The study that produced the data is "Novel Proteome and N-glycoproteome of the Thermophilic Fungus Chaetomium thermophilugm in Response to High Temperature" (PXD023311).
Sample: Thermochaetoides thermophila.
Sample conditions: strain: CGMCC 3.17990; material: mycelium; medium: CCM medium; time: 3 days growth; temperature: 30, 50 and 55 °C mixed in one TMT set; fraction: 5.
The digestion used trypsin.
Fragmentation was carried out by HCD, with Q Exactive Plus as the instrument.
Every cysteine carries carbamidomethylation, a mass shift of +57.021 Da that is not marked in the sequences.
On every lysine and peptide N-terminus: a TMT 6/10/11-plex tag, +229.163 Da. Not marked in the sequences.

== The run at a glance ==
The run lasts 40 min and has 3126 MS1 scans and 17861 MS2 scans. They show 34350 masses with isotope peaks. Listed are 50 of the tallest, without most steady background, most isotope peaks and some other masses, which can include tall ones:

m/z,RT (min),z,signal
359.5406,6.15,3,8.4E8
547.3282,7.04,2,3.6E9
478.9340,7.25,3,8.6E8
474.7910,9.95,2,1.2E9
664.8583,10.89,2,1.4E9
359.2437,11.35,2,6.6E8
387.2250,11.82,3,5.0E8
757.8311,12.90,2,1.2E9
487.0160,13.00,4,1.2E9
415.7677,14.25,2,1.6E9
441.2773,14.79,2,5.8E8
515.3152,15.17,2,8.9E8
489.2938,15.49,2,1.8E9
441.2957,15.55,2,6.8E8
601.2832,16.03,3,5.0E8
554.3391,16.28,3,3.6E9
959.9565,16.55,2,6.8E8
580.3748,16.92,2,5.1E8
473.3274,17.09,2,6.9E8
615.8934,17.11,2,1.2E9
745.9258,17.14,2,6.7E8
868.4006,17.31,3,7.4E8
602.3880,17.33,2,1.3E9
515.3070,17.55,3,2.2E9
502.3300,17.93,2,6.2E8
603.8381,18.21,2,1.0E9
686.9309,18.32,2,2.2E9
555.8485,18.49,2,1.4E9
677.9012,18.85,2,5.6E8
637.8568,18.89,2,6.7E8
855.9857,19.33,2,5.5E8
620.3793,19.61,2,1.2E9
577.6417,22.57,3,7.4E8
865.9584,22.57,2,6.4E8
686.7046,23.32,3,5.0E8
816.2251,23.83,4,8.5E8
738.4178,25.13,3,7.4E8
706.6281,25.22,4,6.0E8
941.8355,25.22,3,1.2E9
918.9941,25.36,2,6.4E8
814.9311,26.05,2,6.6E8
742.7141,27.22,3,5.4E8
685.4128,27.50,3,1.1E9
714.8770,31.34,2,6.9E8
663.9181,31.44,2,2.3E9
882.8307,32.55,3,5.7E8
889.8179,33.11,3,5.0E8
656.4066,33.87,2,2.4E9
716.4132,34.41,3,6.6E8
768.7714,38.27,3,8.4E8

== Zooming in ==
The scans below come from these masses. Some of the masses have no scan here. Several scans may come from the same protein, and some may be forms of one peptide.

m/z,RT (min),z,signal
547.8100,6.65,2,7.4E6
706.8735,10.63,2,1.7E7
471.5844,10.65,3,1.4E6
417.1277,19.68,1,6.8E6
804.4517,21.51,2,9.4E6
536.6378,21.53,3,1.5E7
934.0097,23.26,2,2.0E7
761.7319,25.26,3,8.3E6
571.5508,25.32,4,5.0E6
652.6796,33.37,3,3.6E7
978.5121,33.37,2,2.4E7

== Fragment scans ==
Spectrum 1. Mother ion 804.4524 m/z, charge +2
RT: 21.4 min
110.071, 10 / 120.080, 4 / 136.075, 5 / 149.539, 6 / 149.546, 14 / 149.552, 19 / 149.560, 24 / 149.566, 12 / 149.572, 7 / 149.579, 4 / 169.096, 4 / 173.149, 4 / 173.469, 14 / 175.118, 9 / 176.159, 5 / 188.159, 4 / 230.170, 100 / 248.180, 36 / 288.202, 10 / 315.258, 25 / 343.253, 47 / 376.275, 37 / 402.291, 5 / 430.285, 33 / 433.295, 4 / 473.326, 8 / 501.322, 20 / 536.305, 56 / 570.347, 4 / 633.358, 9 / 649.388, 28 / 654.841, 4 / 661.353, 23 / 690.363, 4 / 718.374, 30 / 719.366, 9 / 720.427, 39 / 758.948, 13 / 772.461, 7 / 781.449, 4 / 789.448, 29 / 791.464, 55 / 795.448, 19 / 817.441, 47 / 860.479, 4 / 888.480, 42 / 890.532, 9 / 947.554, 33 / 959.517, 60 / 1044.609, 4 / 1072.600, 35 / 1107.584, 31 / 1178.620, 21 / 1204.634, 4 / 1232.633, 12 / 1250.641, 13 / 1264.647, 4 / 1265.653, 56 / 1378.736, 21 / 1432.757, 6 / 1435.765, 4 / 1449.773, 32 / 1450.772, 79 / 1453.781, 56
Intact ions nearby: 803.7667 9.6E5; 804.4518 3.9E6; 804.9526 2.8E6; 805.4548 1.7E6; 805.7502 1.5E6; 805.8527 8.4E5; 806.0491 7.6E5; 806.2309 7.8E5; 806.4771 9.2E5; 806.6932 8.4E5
Interpretation: LSACGVAAICK, probability 0.99
From: Phosphotransferase (CTHT_0057190, G0SCG9, Chaetomium thermophilum)
Peak annotations: {"376.275": "y1", "536.305": "y2", "649.388": "y3", "720.427": "y4", "791.464": "y5", "890.532": "y6", "947.554": "y7", "1107.584": "y8", "1178.620": "y9", "1265.653": "y10", "343.253": "b1", "430.285": "b2", "501.322": "b3", "661.353": "b4", "718.374": "b5", "817.441": "b6", "888.480": "b7", "959.517": "b8", "1072.600": "b9", "1232.633": "b10", "315.258": "a1", "402.291": "a2", "473.326": "a3", "633.358": "a4", "789.448": "a6", "860.479": "a7", "1044.609": "a9", "1204.634": "a10", "795.448": "parent-H2O(2+)", "230.170": "intact tag"}

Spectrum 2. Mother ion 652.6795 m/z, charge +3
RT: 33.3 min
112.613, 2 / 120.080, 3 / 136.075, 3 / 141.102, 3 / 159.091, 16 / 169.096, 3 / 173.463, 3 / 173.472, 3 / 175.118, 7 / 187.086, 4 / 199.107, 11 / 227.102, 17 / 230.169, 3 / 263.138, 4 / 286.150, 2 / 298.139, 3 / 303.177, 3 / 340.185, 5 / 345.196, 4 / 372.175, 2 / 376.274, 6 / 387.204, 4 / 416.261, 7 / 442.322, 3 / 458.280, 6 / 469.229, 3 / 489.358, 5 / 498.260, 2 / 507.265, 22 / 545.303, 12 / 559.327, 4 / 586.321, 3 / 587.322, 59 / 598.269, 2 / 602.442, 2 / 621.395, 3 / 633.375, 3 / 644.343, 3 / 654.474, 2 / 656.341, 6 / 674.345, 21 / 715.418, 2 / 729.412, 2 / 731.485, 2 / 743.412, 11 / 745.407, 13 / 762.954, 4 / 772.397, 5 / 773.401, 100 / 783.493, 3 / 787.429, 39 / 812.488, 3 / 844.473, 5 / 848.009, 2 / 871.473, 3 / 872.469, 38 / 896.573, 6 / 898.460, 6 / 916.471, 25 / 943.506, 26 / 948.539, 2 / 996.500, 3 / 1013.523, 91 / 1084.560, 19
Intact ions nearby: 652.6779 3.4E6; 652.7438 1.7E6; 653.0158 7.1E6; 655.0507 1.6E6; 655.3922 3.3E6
Interpretation: DLEWVAPELEELQR, probability 0.99
From: Putative FAD binding protein (CTHT_0003860, G0RZR1, Chaetomium thermophilum)
Peak annotations: {"175.118": "y1", "303.177": "y2", "416.261": "y3", "545.303": "y4", "674.345": "y5", "787.429": "y6", "916.471": "y7", "1013.523": "y8", "507.265": "y8(2+)", "1084.560": "y9", "345.196": "b1", "458.280": "b2", "587.322": "b3", "773.401": "b4", "872.469": "b5", "943.506": "b6", "286.150": "y2-NH3", "656.341": "y5-H2O", "898.460": "y7-H2O", "996.500": "y8-NH3", "498.260": "y8-H2O(2+)", "559.327": "a3", "745.407": "a4", "844.473": "a5", "141.102": "internal-AP-CO", "169.096": "internal-AP", "199.107": "internal-PE-CO", "227.102": "internal-PE", "298.139": "internal-APE", "340.185": "internal-PEL", "372.175": "internal-ELE", "469.229": "internal-PELE", "598.269": "internal-PELEE", "159.091": "imm W", "230.169": "intact tag"}

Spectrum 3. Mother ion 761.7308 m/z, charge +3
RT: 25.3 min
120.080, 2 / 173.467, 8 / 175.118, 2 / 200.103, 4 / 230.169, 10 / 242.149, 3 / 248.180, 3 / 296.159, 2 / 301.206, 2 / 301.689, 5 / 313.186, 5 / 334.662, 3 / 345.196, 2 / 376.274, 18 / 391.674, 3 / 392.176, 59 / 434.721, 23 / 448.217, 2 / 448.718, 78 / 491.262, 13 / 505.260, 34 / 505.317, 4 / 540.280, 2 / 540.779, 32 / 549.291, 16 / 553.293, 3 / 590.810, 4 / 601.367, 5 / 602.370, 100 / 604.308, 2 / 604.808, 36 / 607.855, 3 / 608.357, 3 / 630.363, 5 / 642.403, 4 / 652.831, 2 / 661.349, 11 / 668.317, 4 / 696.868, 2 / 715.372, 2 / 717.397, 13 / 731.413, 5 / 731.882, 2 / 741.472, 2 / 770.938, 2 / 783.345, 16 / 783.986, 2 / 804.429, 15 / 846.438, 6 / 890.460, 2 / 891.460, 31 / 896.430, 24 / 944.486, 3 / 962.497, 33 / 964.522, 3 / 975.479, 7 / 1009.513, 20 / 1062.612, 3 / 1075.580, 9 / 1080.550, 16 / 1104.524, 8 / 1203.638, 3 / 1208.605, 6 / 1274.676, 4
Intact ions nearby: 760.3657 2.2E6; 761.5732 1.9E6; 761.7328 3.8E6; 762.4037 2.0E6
Interpretation: DAHDDLIAQLASSDPEK, probability 0.99
From: Putative FAD binding protein (CTHT_0003860, G0RZR1, Chaetomium thermophilum)
Peak annotations: {"376.274": "y1", "505.317": "y2", "602.370": "y3", "301.689": "y3(2+)", "717.397": "y4", "804.429": "y5", "891.460": "y6", "962.497": "y7", "1075.580": "y8", "1203.638": "y9", "1274.676": "y10", "345.196": "b1", "553.293": "b3", "668.317": "b4", "334.662": "b4(2+)", "783.345": "b5", "392.176": "b5(2+)", "896.430": "b6", "448.718": "b6(2+)", "1009.513": "b7", "505.260": "b7(2+)", "1080.550": "b8", "540.779": "b8(2+)", "1208.605": "b9", "604.808": "b9(2+)", "661.349": "b10(2+)", "696.868": "b11(2+)", "944.486": "y7-H2O", "652.831": "b10-NH3(2+)", "200.103": "internal-AQ", "242.149": "internal-QL", "313.186": "internal-IAQ", "230.169": "intact tag"}

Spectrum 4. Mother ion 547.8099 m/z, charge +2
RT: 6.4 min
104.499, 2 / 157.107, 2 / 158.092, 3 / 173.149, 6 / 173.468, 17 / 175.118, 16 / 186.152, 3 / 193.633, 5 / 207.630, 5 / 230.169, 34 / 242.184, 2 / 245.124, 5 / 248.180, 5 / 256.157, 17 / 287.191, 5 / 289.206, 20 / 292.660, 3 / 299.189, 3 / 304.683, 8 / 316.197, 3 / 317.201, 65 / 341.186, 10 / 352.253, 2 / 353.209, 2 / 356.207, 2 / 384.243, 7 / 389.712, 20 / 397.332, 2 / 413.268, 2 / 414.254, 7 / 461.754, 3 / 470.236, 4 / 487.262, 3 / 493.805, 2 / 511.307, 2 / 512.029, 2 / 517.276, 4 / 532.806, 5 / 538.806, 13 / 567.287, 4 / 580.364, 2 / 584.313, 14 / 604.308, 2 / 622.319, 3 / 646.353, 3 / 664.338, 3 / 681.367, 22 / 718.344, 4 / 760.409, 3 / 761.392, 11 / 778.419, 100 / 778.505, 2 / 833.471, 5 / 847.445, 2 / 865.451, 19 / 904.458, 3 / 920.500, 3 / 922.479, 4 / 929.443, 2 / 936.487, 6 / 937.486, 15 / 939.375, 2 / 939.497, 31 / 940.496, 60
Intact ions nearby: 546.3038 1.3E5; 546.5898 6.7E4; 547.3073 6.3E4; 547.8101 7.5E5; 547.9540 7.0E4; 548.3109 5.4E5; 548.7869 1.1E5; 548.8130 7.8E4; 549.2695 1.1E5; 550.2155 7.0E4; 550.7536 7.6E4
Interpretation: SPPPPQSR, probability 0.95
From: Putative FAD binding protein (CTHT_0003860, G0RZR1, Chaetomium thermophilum)
Peak annotations: {"175.118": "y1", "487.262": "y4", "584.313": "y5", "292.660": "y5(2+)", "681.367": "y6", "341.186": "y6(2+)", "778.419": "y7", "389.712": "y7(2+)", "317.201": "b1", "414.254": "b2", "511.307": "b3", "833.471": "b6", "920.500": "b7", "157.107": "y1-H2O", "158.092": "y1-NH3", "245.124": "y2-NH3", "470.236": "y4-NH3", "567.287": "y5-NH3", "664.338": "y6-NH3", "760.409": "y7-H2O", "761.392": "y7-NH3", "289.206": "a1", "538.806": "parent-H2O(2+)", "517.276": "internal-PPPPQ", "604.308": "internal-PPPPQS", "230.169": "intact tag"}

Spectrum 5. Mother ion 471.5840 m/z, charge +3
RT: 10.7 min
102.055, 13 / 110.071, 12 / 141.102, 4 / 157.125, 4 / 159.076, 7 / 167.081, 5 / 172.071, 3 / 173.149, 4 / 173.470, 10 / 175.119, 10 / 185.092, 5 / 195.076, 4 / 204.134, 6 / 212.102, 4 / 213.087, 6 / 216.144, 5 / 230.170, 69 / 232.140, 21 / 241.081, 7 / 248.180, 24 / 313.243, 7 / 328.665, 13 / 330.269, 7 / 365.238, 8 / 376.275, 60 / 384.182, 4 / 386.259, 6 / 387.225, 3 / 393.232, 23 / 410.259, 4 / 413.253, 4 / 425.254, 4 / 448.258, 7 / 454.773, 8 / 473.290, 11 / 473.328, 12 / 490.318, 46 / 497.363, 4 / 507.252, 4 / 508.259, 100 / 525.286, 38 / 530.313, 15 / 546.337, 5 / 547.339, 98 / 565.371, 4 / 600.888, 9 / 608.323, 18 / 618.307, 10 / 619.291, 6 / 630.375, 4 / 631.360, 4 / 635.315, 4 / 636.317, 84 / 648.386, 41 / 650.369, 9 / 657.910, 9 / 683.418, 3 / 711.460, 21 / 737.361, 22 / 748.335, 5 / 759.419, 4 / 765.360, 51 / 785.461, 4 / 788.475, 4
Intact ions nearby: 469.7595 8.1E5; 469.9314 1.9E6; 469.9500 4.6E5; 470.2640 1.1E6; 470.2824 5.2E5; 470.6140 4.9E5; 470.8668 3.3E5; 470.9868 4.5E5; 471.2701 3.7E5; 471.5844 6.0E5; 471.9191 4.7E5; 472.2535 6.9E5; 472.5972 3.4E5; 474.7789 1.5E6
Interpretation: YDQETGNK, probability 0.99
From: Uncharacterized protein (CTHT_0070380, G0SHK7, Chaetomium thermophilum)
Peak annotations: {"376.275": "y1", "490.318": "y2", "547.339": "y3", "648.386": "y4", "393.232": "b1", "508.259": "b2", "636.317": "b3", "765.360": "b4", "473.290": "y2-NH3", "530.313": "y3-NH3", "630.375": "y4-H2O", "631.360": "y4-NH3", "759.419": "y5-H2O", "618.307": "b3-H2O", "619.291": "b3-NH3", "748.335": "b4-NH3", "365.238": "a1", "608.323": "a3", "737.361": "a4", "159.076": "internal-TG", "172.071": "internal-GN", "102.055": "imm E", "230.170": "intact tag"}

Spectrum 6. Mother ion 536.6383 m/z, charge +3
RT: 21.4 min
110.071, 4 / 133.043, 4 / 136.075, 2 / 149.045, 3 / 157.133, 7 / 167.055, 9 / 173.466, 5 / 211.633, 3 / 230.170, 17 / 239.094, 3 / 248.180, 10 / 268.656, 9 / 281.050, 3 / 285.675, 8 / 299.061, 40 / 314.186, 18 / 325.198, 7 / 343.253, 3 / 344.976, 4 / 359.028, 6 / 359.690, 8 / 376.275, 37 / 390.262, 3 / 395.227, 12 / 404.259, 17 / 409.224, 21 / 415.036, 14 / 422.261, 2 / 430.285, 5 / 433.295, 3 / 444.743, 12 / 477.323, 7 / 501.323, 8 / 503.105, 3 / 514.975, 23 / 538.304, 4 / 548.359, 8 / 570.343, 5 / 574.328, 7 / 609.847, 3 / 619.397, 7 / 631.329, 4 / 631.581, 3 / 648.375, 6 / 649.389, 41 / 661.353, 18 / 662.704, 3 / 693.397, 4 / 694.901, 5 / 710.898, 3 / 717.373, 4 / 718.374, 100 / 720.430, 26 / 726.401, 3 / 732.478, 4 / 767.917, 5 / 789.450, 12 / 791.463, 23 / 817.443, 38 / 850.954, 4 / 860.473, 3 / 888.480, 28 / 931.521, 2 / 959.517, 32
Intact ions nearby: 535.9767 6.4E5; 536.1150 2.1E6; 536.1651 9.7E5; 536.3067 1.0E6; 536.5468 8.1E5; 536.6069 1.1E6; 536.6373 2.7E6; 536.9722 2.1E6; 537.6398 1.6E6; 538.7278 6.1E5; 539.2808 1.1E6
The same neutral mass as scan 1, in a different charge state and at about the same time. Recurring here: that scan's b5, b6, b7, b8, y1, y3, y4 and y5.
Interpretation: LSACGVAAICK, probability 0.99
From: Phosphotransferase (CTHT_0057190, G0SCG9, Chaetomium thermophilum)
Peak annotations: {"376.275": "y1", "268.656": "y2(2+)", "649.389": "y3", "325.198": "y3(2+)", "720.430": "y4", "791.463": "y5", "343.253": "b1", "430.285": "b2", "501.323": "b3", "661.353": "b4", "718.374": "b5", "817.443": "b6", "888.480": "b7", "959.517": "b8", "789.450": "a6", "931.521": "a8", "133.043": "imm C(cam)", "230.170": "intact tag"}

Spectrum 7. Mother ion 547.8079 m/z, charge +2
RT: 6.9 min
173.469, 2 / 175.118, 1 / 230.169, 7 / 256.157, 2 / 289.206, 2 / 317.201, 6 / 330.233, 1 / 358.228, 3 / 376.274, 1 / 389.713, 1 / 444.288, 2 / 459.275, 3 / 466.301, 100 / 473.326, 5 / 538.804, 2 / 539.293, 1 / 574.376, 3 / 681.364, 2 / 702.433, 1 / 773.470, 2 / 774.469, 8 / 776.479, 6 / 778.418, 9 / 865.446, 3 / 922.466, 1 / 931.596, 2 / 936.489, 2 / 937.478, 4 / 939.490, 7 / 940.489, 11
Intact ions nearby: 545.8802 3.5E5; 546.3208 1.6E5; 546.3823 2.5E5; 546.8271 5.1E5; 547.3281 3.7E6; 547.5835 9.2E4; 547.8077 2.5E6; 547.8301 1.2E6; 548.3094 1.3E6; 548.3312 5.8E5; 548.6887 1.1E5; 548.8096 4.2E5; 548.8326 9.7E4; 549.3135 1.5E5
Same precursor as scan 4. Shared peaks include scan 4's b1, y1, y6, y7 and y7(2+).
Interpretation: SPPPPQSR, probability 0.90
From: Putative FAD binding protein (CTHT_0003860, G0RZR1, Chaetomium thermophilum)
Peak annotations: {"175.118": "y1", "681.364": "y6", "778.418": "y7", "389.713": "y7(2+)", "317.201": "b1", "289.206": "a1", "538.804": "parent-H2O(2+)", "539.293": "parent-NH3(2+)", "230.169": "intact tag"}

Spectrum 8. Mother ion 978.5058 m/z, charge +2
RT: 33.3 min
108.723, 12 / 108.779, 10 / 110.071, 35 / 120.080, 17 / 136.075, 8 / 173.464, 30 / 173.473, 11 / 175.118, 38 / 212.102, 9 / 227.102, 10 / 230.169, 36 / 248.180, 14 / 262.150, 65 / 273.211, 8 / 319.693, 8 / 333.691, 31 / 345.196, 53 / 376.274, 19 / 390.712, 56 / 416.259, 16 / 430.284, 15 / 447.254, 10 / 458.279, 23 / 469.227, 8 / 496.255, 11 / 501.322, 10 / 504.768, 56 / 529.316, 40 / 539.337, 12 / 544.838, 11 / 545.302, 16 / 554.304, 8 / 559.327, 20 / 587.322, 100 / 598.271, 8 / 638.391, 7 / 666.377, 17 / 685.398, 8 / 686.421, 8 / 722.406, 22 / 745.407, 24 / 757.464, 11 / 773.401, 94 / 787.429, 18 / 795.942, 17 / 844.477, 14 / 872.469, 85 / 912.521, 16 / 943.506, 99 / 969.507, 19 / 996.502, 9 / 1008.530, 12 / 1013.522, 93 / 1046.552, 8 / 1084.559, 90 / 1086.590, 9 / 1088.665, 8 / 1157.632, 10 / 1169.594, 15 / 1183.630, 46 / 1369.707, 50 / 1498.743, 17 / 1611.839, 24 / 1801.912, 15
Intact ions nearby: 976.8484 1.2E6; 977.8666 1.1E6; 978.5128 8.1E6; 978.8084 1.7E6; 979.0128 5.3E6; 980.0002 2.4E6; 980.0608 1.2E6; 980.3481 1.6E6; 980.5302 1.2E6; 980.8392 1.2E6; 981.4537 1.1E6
Same neutral mass as scan 2, in a different charge state and at about the same time. The peaks in common include that scan's b5, b6, y1, y3, y4, y6, y8 and y9.
Interpretation: DLEWVAPELEELQR, probability 0.90
From: Putative FAD binding protein (CTHT_0003860, G0RZR1, Chaetomium thermophilum)
Peak annotations: {"175.118": "y1", "416.259": "y3", "545.302": "y4", "787.429": "y6", "1013.522": "y8", "1084.559": "y9", "1183.630": "y10", "1369.707": "y11", "1498.743": "y12", "1611.839": "y13", "345.196": "b1", "458.279": "b2", "587.322": "b3", "773.401": "b4", "872.469": "b5", "943.506": "b6", "1169.594": "b8", "996.502": "y8-NH3", "430.284": "a2", "559.327": "a3", "745.407": "a4", "844.477": "a5", "969.507": "parent-H2O(2+)", "227.102": "internal-PE", "469.227": "internal-PELE", "598.271": "internal-PELEE", "230.169": "intact tag"}

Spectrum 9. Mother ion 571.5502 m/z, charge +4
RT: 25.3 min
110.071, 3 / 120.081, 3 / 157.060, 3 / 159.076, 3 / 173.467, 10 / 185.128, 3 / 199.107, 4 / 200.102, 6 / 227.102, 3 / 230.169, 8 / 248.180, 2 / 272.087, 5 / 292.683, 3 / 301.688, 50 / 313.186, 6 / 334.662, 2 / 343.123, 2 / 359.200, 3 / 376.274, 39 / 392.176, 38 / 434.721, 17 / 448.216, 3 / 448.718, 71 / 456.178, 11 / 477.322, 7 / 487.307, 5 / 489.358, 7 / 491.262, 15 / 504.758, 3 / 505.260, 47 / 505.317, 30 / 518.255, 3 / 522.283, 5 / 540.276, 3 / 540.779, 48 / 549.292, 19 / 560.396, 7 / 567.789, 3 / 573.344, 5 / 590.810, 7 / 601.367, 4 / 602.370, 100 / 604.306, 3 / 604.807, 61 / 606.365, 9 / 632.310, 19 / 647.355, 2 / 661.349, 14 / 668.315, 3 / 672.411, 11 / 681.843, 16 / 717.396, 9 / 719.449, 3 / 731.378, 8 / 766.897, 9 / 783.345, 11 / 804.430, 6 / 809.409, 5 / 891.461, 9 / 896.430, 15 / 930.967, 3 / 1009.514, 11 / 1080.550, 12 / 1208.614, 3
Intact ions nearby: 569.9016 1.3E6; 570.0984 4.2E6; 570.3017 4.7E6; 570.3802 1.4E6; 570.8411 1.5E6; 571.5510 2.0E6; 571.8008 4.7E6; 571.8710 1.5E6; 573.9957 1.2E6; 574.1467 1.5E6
Same neutral mass as scan 3, in a different charge state and at about the same time. Recurring here: that scan's b10(2+), y1, y2, y3, y3(2+), y4, y5 and y6.
Interpretation: DAHDDLIAQLASSDPEK, probability 0.99
From: Putative FAD binding protein (CTHT_0003860, G0RZR1, Chaetomium thermophilum)
Peak annotations: {"376.274": "y1", "505.317": "y2", "602.370": "y3", "301.688": "y3(2+)", "717.396": "y4", "359.200": "y4(2+)", "804.430": "y5", "891.461": "y6", "668.315": "b4", "334.662": "b4(2+)", "783.345": "b5", "392.176": "b5(2+)", "896.430": "b6", "448.718": "b6(2+)", "1009.514": "b7", "505.260": "b7(2+)", "1080.550": "b8", "540.779": "b8(2+)", "1208.614": "b9", "604.807": "b9(2+)", "661.349": "b10(2+)", "487.307": "y2-H2O", "292.683": "y3-H2O(2+)", "731.378": "b12-H2O(2+)", "159.076": "internal-AS", "185.128": "internal-IA", "199.107": "internal-PE-CO", "200.102": "internal-AQ", "227.102": "internal-PE", "313.186": "internal-IAQ", "110.071": "imm H", "230.169": "intact tag"}

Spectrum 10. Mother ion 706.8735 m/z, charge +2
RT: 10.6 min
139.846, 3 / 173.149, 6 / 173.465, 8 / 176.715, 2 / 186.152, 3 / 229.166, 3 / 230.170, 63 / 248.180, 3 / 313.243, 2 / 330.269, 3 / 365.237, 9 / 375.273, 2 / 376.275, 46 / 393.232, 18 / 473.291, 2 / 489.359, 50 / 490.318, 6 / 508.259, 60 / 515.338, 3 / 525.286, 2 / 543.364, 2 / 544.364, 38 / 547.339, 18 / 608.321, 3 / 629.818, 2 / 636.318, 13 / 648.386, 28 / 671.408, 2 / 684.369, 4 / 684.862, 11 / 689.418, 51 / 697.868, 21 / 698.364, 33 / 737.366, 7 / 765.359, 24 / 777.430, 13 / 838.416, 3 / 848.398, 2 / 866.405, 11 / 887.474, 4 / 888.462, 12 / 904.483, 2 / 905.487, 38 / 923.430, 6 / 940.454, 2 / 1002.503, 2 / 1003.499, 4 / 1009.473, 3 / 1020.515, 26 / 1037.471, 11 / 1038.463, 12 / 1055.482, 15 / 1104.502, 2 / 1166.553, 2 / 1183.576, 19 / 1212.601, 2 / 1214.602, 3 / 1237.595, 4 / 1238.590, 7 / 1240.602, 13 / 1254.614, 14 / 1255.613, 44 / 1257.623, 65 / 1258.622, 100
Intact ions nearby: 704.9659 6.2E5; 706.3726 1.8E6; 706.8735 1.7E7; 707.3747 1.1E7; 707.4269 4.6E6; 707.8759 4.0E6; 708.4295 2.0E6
Same neutral mass as scan 5, in a different charge state and at about the same time. Recurring here: that scan's b1, b2, b3, b4, y1, y2, y3 and y4.
Interpretation: YDQETGNK, probability 0.99
From: Uncharacterized protein (CTHT_0070380, G0SHK7, Chaetomium thermophilum)
Peak annotations: {"376.275": "y1", "490.318": "y2", "547.339": "y3", "648.386": "y4", "777.430": "y5", "905.487": "y6", "1020.515": "y7", "393.232": "b1", "508.259": "b2", "636.318": "b3", "765.359": "b4", "866.405": "b5", "923.430": "b6", "1037.471": "b7", "473.291": "y2-NH3", "887.474": "y6-H2O", "888.462": "y6-NH3", "1002.503": "y7-H2O", "848.398": "b5-H2O", "365.237": "a1", "608.321": "a3", "737.366": "a4", "838.416": "a5", "1009.473": "a7", "697.868": "parent-H2O(2+)", "698.364": "parent-NH3(2+)", "230.170": "intact tag"}

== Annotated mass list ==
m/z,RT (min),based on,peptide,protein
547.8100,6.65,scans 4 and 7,SPPPPQSR,Putative FAD binding protein (G0RZR1)
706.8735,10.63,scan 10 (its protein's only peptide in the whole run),YDQETGNK,Uncharacterized protein (G0SHK7) (rests on one peptide)
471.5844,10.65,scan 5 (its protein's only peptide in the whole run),YDQETGNK,Uncharacterized protein (G0SHK7) (rests on one peptide)
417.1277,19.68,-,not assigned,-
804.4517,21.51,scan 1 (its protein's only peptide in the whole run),LSACGVAAICK,Phosphotransferase (G0SCG9) (rests on one peptide)
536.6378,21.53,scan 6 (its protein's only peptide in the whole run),LSACGVAAICK,Phosphotransferase (G0SCG9) (rests on one peptide)
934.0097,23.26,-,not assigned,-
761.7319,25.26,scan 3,DAHDDLIAQLASSDPEK,Putative FAD binding protein (G0RZR1)
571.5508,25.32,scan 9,DAHDDLIAQLASSDPEK,Putative FAD binding protein (G0RZR1)
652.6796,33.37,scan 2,DLEWVAPELEELQR,Putative FAD binding protein (G0RZR1)
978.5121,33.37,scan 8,DLEWVAPELEELQR,Putative FAD binding protein (G0RZR1)

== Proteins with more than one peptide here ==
- Scans 2, 3, 4, 7, 8 and 9: 3 peptides of Putative FAD binding protein (CTHT_0003860, G0RZR1, Chaetomium thermophilum). These scans cover residues 79-103 and 518-531 of its 640 residues.